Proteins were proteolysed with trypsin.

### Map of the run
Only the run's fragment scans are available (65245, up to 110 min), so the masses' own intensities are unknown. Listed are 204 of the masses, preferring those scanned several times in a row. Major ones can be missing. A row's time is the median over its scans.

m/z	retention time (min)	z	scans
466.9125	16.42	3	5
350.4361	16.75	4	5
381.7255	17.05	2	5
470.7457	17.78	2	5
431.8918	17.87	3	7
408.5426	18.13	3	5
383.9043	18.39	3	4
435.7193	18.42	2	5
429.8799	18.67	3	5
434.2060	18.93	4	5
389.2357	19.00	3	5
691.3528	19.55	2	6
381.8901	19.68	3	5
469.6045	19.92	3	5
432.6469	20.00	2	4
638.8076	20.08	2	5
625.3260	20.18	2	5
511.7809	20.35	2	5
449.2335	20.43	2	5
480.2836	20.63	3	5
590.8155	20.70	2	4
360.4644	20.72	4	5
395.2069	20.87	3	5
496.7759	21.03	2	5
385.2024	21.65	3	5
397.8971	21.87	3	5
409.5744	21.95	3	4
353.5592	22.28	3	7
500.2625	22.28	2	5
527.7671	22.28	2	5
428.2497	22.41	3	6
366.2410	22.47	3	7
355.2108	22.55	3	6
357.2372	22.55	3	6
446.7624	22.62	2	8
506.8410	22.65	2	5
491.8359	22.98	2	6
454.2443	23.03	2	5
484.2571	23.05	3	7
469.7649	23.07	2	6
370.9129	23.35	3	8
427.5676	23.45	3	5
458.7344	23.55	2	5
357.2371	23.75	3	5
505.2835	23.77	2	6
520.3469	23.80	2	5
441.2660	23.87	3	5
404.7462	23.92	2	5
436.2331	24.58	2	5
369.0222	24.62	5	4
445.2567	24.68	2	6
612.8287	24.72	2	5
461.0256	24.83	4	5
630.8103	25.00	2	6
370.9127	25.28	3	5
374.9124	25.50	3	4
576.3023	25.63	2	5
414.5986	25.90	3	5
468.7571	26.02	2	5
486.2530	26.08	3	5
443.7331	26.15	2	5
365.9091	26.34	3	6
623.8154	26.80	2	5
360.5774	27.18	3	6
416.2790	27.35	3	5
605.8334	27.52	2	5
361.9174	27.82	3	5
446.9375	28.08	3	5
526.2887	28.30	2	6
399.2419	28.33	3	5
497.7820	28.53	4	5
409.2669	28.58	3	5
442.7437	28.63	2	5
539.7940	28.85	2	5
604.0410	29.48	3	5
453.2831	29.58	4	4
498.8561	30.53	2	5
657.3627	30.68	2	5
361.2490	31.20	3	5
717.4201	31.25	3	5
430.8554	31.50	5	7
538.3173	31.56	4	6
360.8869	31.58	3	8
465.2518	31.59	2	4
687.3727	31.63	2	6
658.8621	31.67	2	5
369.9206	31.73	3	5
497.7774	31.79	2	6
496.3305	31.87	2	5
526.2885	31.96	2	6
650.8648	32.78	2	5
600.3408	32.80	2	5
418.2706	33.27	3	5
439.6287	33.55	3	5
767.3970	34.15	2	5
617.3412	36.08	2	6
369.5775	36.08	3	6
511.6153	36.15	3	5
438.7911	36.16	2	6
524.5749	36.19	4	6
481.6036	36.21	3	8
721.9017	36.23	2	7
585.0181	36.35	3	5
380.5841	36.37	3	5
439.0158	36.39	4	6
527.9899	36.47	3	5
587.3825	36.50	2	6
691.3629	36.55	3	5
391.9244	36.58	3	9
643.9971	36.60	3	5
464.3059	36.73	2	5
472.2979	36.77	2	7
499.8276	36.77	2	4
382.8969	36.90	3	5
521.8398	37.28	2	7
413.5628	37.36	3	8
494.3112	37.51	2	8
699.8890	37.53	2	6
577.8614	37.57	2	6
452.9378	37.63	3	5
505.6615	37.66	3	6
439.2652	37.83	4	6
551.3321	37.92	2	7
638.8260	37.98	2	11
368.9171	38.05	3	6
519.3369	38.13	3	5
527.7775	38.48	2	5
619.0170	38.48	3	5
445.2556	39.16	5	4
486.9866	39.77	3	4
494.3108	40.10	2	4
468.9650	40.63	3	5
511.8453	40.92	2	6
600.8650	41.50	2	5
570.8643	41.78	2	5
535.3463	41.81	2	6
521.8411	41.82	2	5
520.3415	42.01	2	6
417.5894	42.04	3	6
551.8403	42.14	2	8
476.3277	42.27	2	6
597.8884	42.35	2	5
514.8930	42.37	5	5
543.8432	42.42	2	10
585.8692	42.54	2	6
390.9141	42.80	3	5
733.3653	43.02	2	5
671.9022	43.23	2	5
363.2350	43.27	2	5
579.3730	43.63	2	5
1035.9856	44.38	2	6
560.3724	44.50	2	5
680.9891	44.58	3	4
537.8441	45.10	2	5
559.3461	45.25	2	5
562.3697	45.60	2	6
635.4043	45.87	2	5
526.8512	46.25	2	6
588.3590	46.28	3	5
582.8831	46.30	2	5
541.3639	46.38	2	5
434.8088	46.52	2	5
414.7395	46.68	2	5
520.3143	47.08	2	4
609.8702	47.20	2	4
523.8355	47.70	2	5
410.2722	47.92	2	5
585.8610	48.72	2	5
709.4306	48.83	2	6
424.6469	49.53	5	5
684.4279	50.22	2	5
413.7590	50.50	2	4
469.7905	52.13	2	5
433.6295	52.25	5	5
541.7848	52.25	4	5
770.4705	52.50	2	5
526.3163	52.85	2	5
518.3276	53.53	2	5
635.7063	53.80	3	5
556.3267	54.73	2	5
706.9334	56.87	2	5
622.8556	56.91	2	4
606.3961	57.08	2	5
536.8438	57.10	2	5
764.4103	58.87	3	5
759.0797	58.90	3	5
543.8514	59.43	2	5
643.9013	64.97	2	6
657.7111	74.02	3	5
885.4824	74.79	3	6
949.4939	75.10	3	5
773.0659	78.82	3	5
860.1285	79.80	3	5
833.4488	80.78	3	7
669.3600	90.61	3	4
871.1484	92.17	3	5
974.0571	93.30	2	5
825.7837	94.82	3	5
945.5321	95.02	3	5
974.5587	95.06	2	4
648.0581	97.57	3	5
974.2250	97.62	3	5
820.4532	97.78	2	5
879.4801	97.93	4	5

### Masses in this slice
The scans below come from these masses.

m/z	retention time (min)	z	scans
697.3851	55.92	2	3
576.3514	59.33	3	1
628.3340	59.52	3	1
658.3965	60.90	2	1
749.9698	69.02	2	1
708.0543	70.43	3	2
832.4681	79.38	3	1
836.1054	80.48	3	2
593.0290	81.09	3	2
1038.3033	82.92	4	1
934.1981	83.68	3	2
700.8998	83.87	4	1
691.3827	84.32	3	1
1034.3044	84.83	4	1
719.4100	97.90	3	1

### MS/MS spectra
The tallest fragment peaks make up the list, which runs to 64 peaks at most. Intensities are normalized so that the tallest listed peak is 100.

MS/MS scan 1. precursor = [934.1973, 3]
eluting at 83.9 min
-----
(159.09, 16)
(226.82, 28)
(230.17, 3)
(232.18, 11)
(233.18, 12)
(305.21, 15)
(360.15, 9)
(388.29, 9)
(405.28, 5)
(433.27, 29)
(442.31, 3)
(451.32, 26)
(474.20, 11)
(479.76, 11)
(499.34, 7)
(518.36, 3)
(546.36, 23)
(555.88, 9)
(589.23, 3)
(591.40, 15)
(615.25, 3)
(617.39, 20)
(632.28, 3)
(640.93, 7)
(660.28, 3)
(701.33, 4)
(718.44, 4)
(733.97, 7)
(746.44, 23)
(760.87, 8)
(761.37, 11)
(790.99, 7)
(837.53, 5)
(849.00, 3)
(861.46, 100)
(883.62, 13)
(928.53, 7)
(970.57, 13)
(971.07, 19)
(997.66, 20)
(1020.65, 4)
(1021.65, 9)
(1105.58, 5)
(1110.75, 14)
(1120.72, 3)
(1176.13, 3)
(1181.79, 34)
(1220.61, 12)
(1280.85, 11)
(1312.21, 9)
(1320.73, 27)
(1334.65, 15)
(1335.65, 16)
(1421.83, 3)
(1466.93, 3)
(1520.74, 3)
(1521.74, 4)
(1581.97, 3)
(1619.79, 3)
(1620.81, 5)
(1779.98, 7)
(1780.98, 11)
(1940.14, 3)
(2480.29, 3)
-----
Peptide call: (tmtpro)-QLAEDPFN(deam)NWVALNK(tmtpro)K(tmtpro)
Posterior probability: 0.95
Runners-up: nothing close
Assignments: 159.09 (imm. W); 305.21 (cleaved tag); 360.15 (int. DPF); 405.28 (a(1)); 433.27 (b(1)); 442.31 (y(2)(2+)); 451.32 (y(1)); 474.20 (int. PFN(deam)N); 499.34 (y(3)(2+)); 518.36 (a(2)); 546.36 (b(2)); 555.88 (y(4)(2+)); 591.40 (y(5)(2+)); 617.39 (b(3)); 640.93 (y(6)(2+)); 660.28 (int. PFN(deam)NW); 718.44 (a(4)); 733.97 (y(7)(2+)); 746.44 (b(4)); 790.99 (y(8)(2+)); 861.46 (b(5)); 883.62 (y(2)); 928.53 (prec-NH3(3+)); 970.57 (y(11)(2+)); 971.07 (y(11)(2+) M+1); 997.66 (y(3)); 1105.58 (b(7)); 1110.75 (y(4)); 1181.79 (y(5)); 1220.61 (b(8)); 1280.85 (y(6)); 1334.65 (b(9)); 1335.65 (b(9) M+1); 1466.93 (y(7)); 1520.74 (b(10)); 1521.74 (b(10) M+1); 1619.79 (b(11))

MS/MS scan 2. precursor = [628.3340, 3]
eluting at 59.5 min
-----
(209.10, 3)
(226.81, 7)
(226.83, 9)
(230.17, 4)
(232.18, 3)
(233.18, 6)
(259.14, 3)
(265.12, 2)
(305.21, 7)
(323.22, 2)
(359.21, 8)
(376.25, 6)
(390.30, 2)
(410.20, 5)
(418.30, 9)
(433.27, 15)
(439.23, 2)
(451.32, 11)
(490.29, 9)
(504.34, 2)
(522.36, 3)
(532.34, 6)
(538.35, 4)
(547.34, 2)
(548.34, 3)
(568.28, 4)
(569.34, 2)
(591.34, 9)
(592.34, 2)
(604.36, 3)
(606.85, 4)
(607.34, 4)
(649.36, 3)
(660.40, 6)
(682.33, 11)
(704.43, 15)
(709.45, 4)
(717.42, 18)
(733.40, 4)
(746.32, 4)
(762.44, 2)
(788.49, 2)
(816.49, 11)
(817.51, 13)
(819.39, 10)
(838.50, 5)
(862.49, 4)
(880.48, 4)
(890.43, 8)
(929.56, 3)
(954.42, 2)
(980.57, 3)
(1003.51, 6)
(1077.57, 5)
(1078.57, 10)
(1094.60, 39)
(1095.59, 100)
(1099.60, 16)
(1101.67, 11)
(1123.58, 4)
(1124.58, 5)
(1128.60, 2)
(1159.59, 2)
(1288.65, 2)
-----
Peptide call: (tmtpro)-QVQGVLAHNFYM(ox)R
Posterior probability: 0.90
Runners-up: nothing close
Assignments: 305.21 (cleaved tag); 433.27 (b(1)); 504.34 (a(2)); 532.34 (b(2)); 568.28 (y(4)-CH4SO); 569.34 (b(8)(2+)); 660.40 (b(3)); 682.33 (y(5)-CH4SO); 717.42 (b(4)); 746.32 (y(5)); 816.49 (b(5)); 819.39 (y(6)-CH4SO); 890.43 (y(7)-CH4SO); 929.56 (b(6)); 954.42 (y(7)); 1003.51 (y(8)-CH4SO); 1159.59 (y(10)-CH4SO)
Probable co-eluting peptide: (tmtpro)-ATNLLYTR, 2+, precursor 628.37. Ions: 439.23 (y(3)); 591.34 (b(3)); 704.43 (b(4)); 817.51 (b(5)); 980.57 (b(6))

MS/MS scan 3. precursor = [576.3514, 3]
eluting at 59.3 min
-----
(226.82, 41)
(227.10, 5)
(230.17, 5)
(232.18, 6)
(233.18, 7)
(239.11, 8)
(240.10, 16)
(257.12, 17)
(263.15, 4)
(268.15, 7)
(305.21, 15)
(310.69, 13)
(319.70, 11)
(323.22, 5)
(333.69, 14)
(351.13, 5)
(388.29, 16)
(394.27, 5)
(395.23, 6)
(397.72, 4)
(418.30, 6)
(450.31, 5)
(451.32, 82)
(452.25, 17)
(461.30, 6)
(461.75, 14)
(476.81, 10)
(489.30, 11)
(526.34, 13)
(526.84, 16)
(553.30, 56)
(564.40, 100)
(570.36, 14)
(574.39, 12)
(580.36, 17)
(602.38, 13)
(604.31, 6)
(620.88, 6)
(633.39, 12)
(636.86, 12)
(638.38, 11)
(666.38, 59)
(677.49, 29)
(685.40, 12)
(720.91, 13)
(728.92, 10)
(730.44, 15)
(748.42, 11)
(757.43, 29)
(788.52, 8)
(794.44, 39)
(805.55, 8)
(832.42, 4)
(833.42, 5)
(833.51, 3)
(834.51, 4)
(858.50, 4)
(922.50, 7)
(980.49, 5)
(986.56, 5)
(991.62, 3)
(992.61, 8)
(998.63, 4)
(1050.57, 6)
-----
Peptide call: (tmtpro)-M(ox)TLQQQIIK(tmtpro)
Posterior probability: 0.99
Runners-up: nothing close
Assignments: 257.12 (int. QQ); 305.21 (cleaved tag); 451.32 (y(1)); 452.25 (b(1)); 489.30 (b(2)-CH4SO); 553.30 (b(2)); 564.40 (y(2)); 602.38 (b(3)-CH4SO); 638.38 (a(3)); 666.38 (b(3)); 677.49 (y(3)); 730.44 (b(4)-CH4SO); 788.52 (y(4)-NH3); 794.44 (b(4)); 805.55 (y(4)); 858.50 (b(5)-CH4SO); 922.50 (b(5)); 986.56 (b(6)-CH4SO)

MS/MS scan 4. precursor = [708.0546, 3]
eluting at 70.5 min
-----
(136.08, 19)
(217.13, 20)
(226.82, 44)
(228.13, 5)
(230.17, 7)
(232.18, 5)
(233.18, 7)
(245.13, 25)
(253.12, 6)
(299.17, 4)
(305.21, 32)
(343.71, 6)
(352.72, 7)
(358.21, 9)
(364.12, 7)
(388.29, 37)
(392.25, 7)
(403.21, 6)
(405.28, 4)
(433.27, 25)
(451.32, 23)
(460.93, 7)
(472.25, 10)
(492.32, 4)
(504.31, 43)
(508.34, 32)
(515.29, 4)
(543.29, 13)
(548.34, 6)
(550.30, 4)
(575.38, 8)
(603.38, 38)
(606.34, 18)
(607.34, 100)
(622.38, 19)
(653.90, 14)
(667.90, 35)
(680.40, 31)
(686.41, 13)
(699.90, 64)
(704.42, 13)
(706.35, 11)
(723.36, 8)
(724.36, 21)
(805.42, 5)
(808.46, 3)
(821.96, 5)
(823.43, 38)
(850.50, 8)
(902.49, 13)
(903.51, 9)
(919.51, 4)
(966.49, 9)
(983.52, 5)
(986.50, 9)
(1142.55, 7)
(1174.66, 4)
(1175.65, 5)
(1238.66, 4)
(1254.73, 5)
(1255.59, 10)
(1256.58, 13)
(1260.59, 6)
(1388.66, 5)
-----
Peptide call: (tmtpro)-QAVTM(ox)DK(tmtpro)PFLNAY
Posterior probability: 0.99
Runners-up: nothing close
Assignments: 136.08 (imm. Y); 253.12 (y(2)); 299.17 (int. LNA); 305.21 (cleaved tag); 358.21 (int. PFL); 364.12 (int. TM(ox)D); 405.28 (a(1)); 433.27 (b(1)); 472.25 (int. PFLN); 504.31 (b(2)); 543.29 (int. PFLNA); 575.38 (a(3)); 603.38 (b(3)); 686.41 (b(4)-H2O); 699.90 (b(7)(2+)); 704.42 (b(4)); 724.36 (y(6)); 821.96 (b(9)(2+)); 902.49 (b(6)-CH4SO); 966.49 (b(6))

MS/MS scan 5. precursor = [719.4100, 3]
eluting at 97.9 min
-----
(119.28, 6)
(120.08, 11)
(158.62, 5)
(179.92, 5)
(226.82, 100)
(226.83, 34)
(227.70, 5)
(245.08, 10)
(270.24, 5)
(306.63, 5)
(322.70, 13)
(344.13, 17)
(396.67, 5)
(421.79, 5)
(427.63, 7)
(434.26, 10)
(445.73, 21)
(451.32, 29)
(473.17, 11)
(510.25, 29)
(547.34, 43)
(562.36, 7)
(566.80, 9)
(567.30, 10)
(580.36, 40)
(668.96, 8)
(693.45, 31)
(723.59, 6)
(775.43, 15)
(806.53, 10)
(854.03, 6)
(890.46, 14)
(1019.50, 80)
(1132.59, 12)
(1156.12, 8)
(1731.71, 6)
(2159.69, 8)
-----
Peptide call: (tmtpro)-ELPMDEIFAILEK(tmtpro)
Posterior probability: 0.99
Runners-up: nothing close
Assignments: 120.08 (imm. F); 245.08 (int. DE); 344.13 (int. PMD); 434.26 (b(1)); 451.32 (y(1)); 473.17 (int. PMDE); 547.34 (b(2)); 580.36 (y(2)); 693.45 (y(3)); 775.43 (b(4)); 806.53 (y(4)); 890.46 (b(5)); 1019.50 (b(6)); 1132.59 (b(7))

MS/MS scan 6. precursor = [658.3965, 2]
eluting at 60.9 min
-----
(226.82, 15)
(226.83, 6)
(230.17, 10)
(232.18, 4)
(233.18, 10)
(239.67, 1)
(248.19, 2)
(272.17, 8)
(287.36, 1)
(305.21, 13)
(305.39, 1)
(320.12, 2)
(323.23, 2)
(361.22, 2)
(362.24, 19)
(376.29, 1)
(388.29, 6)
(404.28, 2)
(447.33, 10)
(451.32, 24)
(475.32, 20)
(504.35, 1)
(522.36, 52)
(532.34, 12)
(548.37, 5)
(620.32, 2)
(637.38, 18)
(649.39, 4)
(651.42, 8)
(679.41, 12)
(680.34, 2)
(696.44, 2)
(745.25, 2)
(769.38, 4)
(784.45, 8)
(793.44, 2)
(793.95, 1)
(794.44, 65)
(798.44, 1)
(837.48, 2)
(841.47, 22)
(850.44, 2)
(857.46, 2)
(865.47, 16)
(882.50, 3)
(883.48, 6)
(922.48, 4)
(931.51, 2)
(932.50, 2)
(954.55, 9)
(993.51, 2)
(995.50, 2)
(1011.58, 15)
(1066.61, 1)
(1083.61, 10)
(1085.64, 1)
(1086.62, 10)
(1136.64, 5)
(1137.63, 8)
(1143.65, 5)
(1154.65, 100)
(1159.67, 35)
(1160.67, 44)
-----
Peptide call: (tmtpro)-GLGFDAK(tmtpro)
Posterior probability: 0.99
Runners-up: nothing close
Assignments: 305.21 (cleaved tag); 320.12 (int. GFD); 362.24 (b(1)); 447.33 (a(2)); 451.32 (y(1)); 475.32 (b(2)); 504.35 (a(3)); 522.36 (y(2)); 532.34 (b(3)); 637.38 (y(3)); 649.39 (prec-H2O(2+)); 651.42 (a(4)); 679.41 (b(4)); 784.45 (y(4)); 794.44 (b(5)); 837.48 (a(6)); 841.47 (y(5)); 865.47 (b(6)); 954.55 (y(6))

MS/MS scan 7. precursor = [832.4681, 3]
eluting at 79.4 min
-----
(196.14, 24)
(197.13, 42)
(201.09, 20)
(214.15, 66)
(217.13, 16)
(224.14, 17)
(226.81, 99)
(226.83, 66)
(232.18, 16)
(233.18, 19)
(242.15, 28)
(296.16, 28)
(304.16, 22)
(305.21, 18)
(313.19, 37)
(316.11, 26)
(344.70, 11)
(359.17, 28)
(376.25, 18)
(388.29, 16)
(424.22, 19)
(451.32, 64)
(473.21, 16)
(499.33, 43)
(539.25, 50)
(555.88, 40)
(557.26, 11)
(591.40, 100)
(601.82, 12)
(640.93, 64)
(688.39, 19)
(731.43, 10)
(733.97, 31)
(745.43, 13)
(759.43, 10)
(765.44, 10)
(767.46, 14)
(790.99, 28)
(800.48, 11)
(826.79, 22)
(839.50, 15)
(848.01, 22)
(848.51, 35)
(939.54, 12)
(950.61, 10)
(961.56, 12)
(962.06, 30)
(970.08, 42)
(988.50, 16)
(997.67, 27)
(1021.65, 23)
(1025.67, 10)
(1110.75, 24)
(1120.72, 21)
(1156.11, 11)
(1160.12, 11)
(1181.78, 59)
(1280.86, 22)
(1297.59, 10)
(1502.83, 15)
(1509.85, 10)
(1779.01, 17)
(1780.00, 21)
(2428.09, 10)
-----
Compared with scan 1, this peptide measures about 305.19 Da lighter. The peaks in common include scan 1's y(4), y(4)(2+), y(5), y(5)(2+), y(6), y(6)(2+), y(7)(2+) and y(8)(2+).
Peptide call: QLAEDPFNNWVALNK(tmtpro)K(tmtpro)
Posterior probability: 0.99
Runners-up: nothing close
Assignments: 201.09 (int. AE); 214.15 (a(2)); 224.14 (b(2)-H2O); 242.15 (b(2)); 296.16 (b(3)-NH3); 305.21 (cleaved tag); 313.19 (b(3)); 316.11 (int. AED); 359.17 (int. PFN); 424.22 (b(4)-H2O); 451.32 (y(1)); 473.21 (int. PFNN); 499.33 (y(3)(2+)); 539.25 (b(5)-H2O); 555.88 (y(4)(2+)); 557.26 (b(5)); 591.40 (y(5)(2+)); 640.93 (y(6)(2+)); 733.97 (y(7)(2+)); 790.99 (y(8)(2+)); 826.79 (prec-NH3(3+)); 839.50 (y(9)-NH3(2+)); 848.01 (y(9)(2+)); 848.51 (y(9)(2+) M+1); 961.56 (y(11)-NH3(2+)); 970.08 (y(11)(2+)); 997.67 (y(3)); 1110.75 (y(4)); 1181.78 (y(5)); 1280.86 (y(6)); 1297.59 (b(11)-NH3)

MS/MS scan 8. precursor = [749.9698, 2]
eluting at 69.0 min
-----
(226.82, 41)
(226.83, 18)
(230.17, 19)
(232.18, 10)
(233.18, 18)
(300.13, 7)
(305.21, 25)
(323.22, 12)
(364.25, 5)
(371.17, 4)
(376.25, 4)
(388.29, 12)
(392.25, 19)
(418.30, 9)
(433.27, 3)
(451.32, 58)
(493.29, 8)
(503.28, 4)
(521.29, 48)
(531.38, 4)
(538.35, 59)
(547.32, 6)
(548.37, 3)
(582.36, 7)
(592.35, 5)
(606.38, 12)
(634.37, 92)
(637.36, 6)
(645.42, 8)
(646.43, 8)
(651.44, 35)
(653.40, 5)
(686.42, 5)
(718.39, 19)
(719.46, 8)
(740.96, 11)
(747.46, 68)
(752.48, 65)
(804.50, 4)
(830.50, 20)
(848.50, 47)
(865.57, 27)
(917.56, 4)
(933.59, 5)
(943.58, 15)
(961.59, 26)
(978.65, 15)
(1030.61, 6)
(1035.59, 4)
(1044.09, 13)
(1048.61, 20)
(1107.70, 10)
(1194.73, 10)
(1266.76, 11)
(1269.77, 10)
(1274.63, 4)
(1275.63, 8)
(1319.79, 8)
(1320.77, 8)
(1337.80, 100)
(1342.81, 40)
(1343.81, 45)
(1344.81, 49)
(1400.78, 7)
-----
Peptide call: (tmtpro)-SELITLSK(tmtpro)
Posterior probability: 0.99
Runners-up: nothing close
Assignments: 305.21 (cleaved tag); 364.25 (a(1)); 392.25 (b(1)); 451.32 (y(1)); 493.29 (a(2)); 503.28 (b(2)-H2O); 521.29 (b(2)); 538.35 (y(2)); 606.38 (a(3)); 634.37 (b(3)); 651.44 (y(3)); 719.46 (a(4)); 740.96 (prec-H2O(2+)); 747.46 (b(4)); 752.48 (y(4)); 830.50 (b(5)-H2O); 848.50 (b(5)); 865.57 (y(5)); 933.59 (a(6)); 943.58 (b(6)-H2O); 961.59 (b(6)); 978.65 (y(6)); 1030.61 (b(7)-H2O); 1048.61 (b(7)); 1107.70 (y(7))

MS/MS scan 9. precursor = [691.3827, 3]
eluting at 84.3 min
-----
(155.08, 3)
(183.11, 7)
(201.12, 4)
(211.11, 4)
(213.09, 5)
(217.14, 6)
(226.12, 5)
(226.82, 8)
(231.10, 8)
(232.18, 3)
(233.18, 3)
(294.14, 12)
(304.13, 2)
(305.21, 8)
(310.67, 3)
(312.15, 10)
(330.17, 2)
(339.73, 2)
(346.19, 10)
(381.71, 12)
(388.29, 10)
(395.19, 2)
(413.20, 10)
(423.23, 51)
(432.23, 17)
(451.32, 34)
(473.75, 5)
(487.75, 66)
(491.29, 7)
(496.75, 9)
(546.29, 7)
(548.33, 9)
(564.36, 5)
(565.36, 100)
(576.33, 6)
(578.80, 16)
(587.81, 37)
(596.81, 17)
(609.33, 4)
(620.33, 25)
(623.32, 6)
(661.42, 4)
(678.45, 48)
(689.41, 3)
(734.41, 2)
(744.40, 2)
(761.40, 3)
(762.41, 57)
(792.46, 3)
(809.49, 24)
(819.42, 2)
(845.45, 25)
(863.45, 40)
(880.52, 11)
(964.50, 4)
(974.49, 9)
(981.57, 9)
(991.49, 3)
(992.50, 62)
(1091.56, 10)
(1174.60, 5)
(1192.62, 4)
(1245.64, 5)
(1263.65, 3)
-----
Peptide call: (tmtpro)-WEAATEVTAMINK(tmtpro)
Posterior probability: 0.99
Runners-up: nothing close
Assignments: 183.11 (int. VT-H2O); 201.12 (int. VT); 213.09 (int. TE-H2O); 231.10 (int. TE); 304.13 (int. TAM); 305.21 (cleaved tag); 312.15 (int. TEV-H2O); 330.17 (int. TEV); 339.73 (y(3)(2+)); 451.32 (y(1)); 491.29 (b(1)); 548.33 (y(2)-NH3); 565.36 (y(2)); 620.33 (b(2)); 661.42 (y(3)-NH3); 678.45 (y(3)); 734.41 (a(4)); 744.40 (b(4)-H2O); 762.41 (b(4)); 792.46 (y(4)-NH3); 809.49 (y(4)); 845.45 (b(5)-H2O); 863.45 (b(5)); 880.52 (y(5)); 964.50 (a(6)); 974.49 (b(6)-H2O); 981.57 (y(6)); 992.50 (b(6)); 1091.56 (b(7)); 1174.60 (b(8)-H2O); 1192.62 (b(8)); 1245.64 (b(9)-H2O); 1263.65 (b(9))

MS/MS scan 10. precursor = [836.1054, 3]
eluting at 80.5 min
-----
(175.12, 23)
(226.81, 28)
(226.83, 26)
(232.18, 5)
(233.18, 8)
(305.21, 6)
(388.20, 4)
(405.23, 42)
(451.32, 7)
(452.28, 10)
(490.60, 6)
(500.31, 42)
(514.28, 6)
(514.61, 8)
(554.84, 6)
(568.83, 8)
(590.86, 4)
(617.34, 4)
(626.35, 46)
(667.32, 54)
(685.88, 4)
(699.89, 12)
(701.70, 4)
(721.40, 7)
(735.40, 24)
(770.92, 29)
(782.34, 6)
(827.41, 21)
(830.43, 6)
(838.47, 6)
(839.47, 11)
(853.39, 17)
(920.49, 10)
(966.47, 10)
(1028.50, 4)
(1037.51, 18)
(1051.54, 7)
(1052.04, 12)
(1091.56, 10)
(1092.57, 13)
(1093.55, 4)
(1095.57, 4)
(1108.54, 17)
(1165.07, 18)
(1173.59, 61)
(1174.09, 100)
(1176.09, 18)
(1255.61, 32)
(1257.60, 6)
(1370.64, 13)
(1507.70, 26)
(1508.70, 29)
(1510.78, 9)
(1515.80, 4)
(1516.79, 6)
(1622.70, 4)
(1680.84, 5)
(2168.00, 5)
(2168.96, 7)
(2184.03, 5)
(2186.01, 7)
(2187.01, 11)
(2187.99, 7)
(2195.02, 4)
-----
Peptide call: (tmtpro)-FK(tmtpro)DHDFAAIADFDMVR
Posterior probability: 0.99
Runners-up: nothing close
Assignments: 175.12 (y(1)); 305.21 (cleaved tag); 388.20 (y(3)-NH3); 405.23 (y(3)); 452.28 (b(1)); 500.31 (b(3)(2+)); 568.83 (b(4)(2+)); 617.34 (b(5)-H2O(2+)); 626.35 (b(5)(2+)); 667.32 (y(5)); 699.89 (b(6)(2+)); 735.40 (b(7)(2+)); 770.92 (b(8)(2+)); 782.34 (y(6)); 830.43 (prec-NH3(3+)); 853.39 (y(7)); 920.49 (b(11)(2+)); 966.47 (y(8)); 1037.51 (y(9)); 1051.54 (b(13)(2+)); 1052.04 (b(13)(2+) M+1); 1108.54 (y(10)); 1255.61 (y(11)); 1370.64 (y(12)); 1507.70 (y(13)); 1508.70 (y(13) M+1)

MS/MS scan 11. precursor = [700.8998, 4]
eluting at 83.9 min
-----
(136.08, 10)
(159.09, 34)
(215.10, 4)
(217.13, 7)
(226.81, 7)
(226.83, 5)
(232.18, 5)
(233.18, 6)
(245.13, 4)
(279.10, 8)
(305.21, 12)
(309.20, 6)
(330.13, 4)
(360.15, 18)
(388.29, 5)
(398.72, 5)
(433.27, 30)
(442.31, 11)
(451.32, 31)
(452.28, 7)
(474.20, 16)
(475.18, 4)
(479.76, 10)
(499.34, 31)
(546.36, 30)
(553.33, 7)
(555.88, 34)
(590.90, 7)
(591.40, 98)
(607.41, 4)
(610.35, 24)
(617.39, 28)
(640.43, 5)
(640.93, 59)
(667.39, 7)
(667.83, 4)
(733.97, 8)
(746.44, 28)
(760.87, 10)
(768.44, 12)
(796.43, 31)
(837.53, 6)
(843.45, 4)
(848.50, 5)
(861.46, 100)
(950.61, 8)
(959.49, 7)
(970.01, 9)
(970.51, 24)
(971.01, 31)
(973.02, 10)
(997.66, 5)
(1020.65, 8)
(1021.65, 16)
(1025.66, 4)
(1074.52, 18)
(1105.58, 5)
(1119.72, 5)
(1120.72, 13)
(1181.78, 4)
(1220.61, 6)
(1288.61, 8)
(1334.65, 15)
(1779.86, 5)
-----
Same neutral mass as scan 1, at another charge and at about the same time. Shared peaks include that scan's y(2)(2+), y(3), y(3)(2+), y(4)(2+), y(5), y(5)(2+), y(6)(2+) and y(7)(2+).
Peptide call: (tmtpro)-QLAEDPFN(deam)NWVALNK(tmtpro)K(tmtpro)
Posterior probability: 0.65
Runners-up: (tmtpro)-QLAEDPFNN(deam)WVALNK(tmtpro)K(tmtpro) (prob. 0.30)
The fragments leave the site open.
Assignments, assuming the first: 159.09 (imm. W); 217.13 (int. PF-CO); 245.13 (int. PF); 305.21 (cleaved tag); 360.15 (int. DPF); 433.27 (b(1)); 442.31 (y(2)(2+)); 451.32 (y(1)); 474.20 (int. PFN(deam)N); 475.18 (int. DPFN(deam)); 499.34 (y(3)(2+)); 546.36 (b(2)); 555.88 (y(4)(2+)); 591.40 (y(5)(2+)); 617.39 (b(3)); 640.93 (y(6)(2+)); 733.97 (y(7)(2+)); 746.44 (b(4)); 843.45 (b(5)-H2O); 848.50 (y(9)(2+)); 861.46 (b(5)); 997.66 (y(3)); 1105.58 (b(7)); 1181.78 (y(5)); 1220.61 (b(8)); 1334.65 (b(9))

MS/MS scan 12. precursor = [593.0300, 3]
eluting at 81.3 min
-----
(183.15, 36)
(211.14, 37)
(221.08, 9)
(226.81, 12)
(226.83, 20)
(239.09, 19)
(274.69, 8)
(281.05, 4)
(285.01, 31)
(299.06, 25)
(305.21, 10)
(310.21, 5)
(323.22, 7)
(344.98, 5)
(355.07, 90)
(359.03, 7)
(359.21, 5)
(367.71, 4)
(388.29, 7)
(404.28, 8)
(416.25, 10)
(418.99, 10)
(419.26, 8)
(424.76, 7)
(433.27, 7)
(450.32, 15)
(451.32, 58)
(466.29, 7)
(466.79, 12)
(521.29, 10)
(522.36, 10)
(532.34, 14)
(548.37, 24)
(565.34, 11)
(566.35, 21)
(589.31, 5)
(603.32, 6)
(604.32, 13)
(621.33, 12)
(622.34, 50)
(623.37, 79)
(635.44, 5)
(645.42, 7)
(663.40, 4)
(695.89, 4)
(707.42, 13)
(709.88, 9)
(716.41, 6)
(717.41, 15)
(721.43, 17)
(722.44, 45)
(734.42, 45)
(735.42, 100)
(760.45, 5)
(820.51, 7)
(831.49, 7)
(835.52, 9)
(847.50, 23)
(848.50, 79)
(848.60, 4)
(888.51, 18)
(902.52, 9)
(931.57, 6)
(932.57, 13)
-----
Peptide call: (tmtpro)-NLIDAGILDPK(tmtpro)
Posterior probability: 0.99
Runners-up: nothing close
Assignments: 274.69 (y(2)(2+)); 305.21 (cleaved tag); 419.26 (b(1)); 451.32 (y(1)); 532.34 (b(2)); 548.37 (y(2)); 623.37 (y(9)(2+)); 645.42 (b(3)); 663.40 (y(3)); 760.45 (b(4)); 831.49 (b(5)); 888.51 (b(6))

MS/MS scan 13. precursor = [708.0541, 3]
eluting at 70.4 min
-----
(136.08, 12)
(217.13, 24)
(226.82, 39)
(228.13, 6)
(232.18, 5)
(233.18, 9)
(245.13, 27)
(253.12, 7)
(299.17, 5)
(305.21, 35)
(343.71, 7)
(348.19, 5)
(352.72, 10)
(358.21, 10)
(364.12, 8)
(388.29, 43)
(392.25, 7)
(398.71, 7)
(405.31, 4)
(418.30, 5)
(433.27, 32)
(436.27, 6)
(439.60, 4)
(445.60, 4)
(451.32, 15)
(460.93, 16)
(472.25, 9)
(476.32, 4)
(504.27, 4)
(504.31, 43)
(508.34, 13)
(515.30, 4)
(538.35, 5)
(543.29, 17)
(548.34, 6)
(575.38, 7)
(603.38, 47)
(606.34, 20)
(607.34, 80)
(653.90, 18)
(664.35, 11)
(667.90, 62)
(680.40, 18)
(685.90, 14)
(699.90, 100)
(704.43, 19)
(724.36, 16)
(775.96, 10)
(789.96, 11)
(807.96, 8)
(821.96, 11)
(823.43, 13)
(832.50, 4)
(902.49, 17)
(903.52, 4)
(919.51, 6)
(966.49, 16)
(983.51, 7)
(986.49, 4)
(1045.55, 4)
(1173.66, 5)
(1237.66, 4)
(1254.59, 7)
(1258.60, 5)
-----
Same precursor as scan 4 and at about the same time. Shared peaks include scan 4's b(2), b(3), b(4), b(6), b(7)(2+), b(9)(2+), y(2) and y(6).
Peptide call: (tmtpro)-QAVTM(ox)DK(tmtpro)PFLNAY
Posterior probability: 0.99
Runners-up: nothing close
Assignments: 136.08 (imm. Y); 253.12 (y(2)); 299.17 (int. LNA); 305.21 (cleaved tag); 358.21 (int. PFL); 364.12 (int. TM(ox)D); 433.27 (b(1)); 472.25 (int. PFLN); 476.32 (a(2)); 504.31 (b(2)); 543.29 (int. PFLNA); 575.38 (a(3)); 603.38 (b(3)); 699.90 (b(7)(2+)); 704.43 (b(4)); 724.36 (y(6)); 821.96 (b(9)(2+)); 902.49 (b(6)-CH4SO); 966.49 (b(6))

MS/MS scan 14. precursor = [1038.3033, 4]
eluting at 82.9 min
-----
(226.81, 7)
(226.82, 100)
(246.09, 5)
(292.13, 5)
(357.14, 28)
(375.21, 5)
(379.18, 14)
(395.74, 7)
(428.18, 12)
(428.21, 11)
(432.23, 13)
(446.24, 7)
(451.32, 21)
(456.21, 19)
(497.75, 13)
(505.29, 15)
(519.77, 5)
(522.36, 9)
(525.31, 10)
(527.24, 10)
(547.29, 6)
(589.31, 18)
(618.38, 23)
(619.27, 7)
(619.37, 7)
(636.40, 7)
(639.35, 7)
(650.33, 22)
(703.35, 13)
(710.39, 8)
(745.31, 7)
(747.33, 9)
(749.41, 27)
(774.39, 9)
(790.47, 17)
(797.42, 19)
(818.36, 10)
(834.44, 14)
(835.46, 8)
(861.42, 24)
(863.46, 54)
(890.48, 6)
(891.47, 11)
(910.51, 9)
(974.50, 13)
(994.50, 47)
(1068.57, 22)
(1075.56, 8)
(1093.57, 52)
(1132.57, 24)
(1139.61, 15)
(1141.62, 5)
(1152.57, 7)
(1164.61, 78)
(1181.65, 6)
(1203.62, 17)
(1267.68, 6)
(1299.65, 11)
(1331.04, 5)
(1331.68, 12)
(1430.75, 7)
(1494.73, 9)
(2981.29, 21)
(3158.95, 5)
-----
Peptide call: (tmtpro)-ELSAEGFNFIGTGVSGGEEGALK(tmtpro)GPSIM(ox)PGGQK(tmtpro)
Posterior probability: 0.60
Runners-up: anything else (prob. 0.40)
Assignments: 395.74 (y(5)(2+)); 451.32 (y(1)); 619.37 (y(3)-NH3); 636.40 (y(3)); 790.47 (y(5)); 891.47 (b(6)); 1299.65 (b(9))

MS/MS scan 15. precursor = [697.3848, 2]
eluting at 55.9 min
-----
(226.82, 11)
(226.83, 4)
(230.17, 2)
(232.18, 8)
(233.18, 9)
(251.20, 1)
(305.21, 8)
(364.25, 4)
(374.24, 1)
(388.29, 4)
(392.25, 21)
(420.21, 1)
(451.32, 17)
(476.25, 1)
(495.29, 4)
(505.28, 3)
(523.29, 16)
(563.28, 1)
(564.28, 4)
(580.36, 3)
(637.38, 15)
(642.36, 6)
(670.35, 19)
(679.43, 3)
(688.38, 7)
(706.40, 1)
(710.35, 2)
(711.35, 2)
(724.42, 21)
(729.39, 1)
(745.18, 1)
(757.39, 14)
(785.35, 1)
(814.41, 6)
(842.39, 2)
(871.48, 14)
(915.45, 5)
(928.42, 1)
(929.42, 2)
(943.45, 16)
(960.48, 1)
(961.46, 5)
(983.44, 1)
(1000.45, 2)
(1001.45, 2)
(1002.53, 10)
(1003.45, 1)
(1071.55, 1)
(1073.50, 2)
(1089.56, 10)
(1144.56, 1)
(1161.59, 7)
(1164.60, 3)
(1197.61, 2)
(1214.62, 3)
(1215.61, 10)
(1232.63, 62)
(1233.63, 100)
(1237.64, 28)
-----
Peptide call: (tmtpro)-SMFSGEK(tmtpro)
Posterior probability: 0.99
Runners-up: nothing close
Assignments: 305.21 (cleaved tag); 364.25 (a(1)); 392.25 (b(1)); 451.32 (y(1)); 495.29 (a(2)); 505.28 (b(2)-H2O); 523.29 (b(2)); 580.36 (y(2)); 637.38 (y(3)); 642.36 (a(3)); 670.35 (b(3)); 688.38 (prec-H2O(2+)); 706.40 (y(4)-H2O); 724.42 (y(4)); 729.39 (a(4)); 757.39 (b(4)); 814.41 (b(5)); 871.48 (y(5)); 915.45 (a(6)); 943.45 (b(6)); 1002.53 (y(6))

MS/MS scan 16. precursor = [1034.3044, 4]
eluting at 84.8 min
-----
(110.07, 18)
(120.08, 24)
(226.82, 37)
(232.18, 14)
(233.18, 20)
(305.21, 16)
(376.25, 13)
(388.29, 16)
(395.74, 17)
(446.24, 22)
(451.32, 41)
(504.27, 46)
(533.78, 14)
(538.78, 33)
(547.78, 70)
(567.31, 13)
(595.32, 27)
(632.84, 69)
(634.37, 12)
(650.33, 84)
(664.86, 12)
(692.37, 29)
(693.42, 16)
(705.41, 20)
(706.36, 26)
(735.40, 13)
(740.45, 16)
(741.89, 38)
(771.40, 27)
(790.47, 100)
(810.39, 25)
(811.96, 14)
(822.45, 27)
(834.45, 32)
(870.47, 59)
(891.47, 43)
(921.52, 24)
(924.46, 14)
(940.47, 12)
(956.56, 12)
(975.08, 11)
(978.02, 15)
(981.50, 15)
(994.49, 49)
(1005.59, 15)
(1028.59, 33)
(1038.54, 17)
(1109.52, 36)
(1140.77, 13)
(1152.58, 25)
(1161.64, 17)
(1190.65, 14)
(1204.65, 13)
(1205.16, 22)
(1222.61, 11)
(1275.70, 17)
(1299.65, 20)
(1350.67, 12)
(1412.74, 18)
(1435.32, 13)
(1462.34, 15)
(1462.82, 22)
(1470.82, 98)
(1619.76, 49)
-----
Peptide call: (tmtpro)-ELSAEGFNFIGTGVSGGEEGALK(tmtpro)GPSIMPGGQK(tmtpro)
Posterior probability: 0.90
Runners-up: nothing close
Assignments: 120.08 (imm. F); 305.21 (cleaved tag); 395.74 (y(5)(2+)); 451.32 (y(1)); 634.37 (b(3)); 693.42 (y(4)); 705.41 (b(4)); 790.47 (y(5)); 834.45 (b(5)); 891.47 (b(6)); 921.52 (y(6)); 975.08 (y(14)(2+)); 1038.54 (b(7)); 1152.58 (b(8)); 1204.65 (y(19)(2+)); 1205.16 (y(19)(2+) M+1); 1275.70 (y(10)); 1299.65 (b(9)); 1412.74 (b(10))
Probable co-eluting peptide: (tmtpro)-FDGFVHSIGFAPGDQLDGDYVNAVTR, 3+, precursor 1034.51. Ions: 567.31 (b(2)); 771.40 (b(4)); 822.45 (y(7)); 870.47 (b(5)); 994.49 (y(9)); 1109.52 (y(10)); 1222.61 (y(11)); 1350.67 (y(12)); 1619.76 (y(15))

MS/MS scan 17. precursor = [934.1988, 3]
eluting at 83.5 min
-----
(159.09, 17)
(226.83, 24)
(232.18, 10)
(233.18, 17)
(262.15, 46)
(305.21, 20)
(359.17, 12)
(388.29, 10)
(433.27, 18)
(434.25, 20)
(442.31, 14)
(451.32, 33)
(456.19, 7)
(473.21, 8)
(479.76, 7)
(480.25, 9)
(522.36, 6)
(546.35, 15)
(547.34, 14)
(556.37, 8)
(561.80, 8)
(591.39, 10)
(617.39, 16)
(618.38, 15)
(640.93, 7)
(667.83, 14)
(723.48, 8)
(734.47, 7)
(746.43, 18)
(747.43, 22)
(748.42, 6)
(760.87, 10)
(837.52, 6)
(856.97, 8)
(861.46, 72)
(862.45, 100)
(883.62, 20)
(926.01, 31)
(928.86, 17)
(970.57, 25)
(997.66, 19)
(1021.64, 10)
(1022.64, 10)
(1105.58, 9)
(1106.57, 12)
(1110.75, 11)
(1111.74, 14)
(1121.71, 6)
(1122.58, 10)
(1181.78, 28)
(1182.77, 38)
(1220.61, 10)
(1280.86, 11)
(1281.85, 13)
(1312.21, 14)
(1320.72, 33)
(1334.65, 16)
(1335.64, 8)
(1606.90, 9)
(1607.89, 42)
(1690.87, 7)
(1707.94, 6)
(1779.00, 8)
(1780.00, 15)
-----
Same precursor as scan 1 and at about the same time. Shared peaks include that scan's y(2)(2+), y(3), y(4), y(5), y(5)(2+), y(6), y(6)(2+) and y(11)(2+).
Peptide call: (tmtpro)-QLAEDPFN(deam)NWVALNK(tmtpro)K(tmtpro)
Posterior probability: 0.75
Runners-up: (tmtpro)-QLAEDPFNN(deam)WVALNK(tmtpro)K(tmtpro) (prob. 0.20)
The fragments leave the site open.
Assignments, assuming the first: 159.09 (imm. W); 305.21 (cleaved tag); 433.27 (b(1)); 442.31 (y(2)(2+)); 451.32 (y(1)); 546.35 (b(2)); 591.39 (y(5)(2+)); 617.39 (b(3)); 640.93 (y(6)(2+)); 746.43 (b(4)); 861.46 (b(5)); 883.62 (y(2)); 970.57 (y(11)(2+)); 997.66 (y(3)); 1105.58 (b(7)); 1110.75 (y(4)); 1181.78 (y(5)); 1182.77 (y(5) M+1); 1220.61 (b(8)); 1280.86 (y(6)); 1334.65 (b(9))

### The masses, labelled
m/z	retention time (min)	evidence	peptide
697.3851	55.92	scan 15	(tmtpro)-SMFSGEK(tmtpro)
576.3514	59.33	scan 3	(tmtpro)-M(ox)TLQQQIIK(tmtpro)
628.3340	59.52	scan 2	(tmtpro)-QVQGVLAHNFYM(ox)R
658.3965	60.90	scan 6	(tmtpro)-GLGFDAK(tmtpro)
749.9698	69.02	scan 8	(tmtpro)-SELITLSK(tmtpro)
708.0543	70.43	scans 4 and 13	(tmtpro)-QAVTM(ox)DK(tmtpro)PFLNAY
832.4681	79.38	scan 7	QLAEDPFNNWVALNK(tmtpro)K(tmtpro)
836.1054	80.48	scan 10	(tmtpro)-FK(tmtpro)DHDFAAIADFDMVR
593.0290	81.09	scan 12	(tmtpro)-NLIDAGILDPK(tmtpro)
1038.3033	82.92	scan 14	(tmtpro)-ELSAEGFNFIGTGVSGGEEGALK(tmtpro)GPSIM(ox)PGGQK(tmtpro) (uncertain)
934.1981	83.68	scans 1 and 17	(tmtpro)-QLAEDPFN(deam)NWVALNK(tmtpro)K(tmtpro)
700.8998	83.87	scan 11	(tmtpro)-QLAEDPFN(deam)NWVALNK(tmtpro)K(tmtpro) (site uncertain)
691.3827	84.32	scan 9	(tmtpro)-WEAATEVTAMINK(tmtpro)
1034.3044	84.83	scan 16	(tmtpro)-ELSAEGFNFIGTGVSGGEEGALK(tmtpro)GPSIMPGGQK(tmtpro)
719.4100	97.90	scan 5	(tmtpro)-ELPMDEIFAILEK(tmtpro)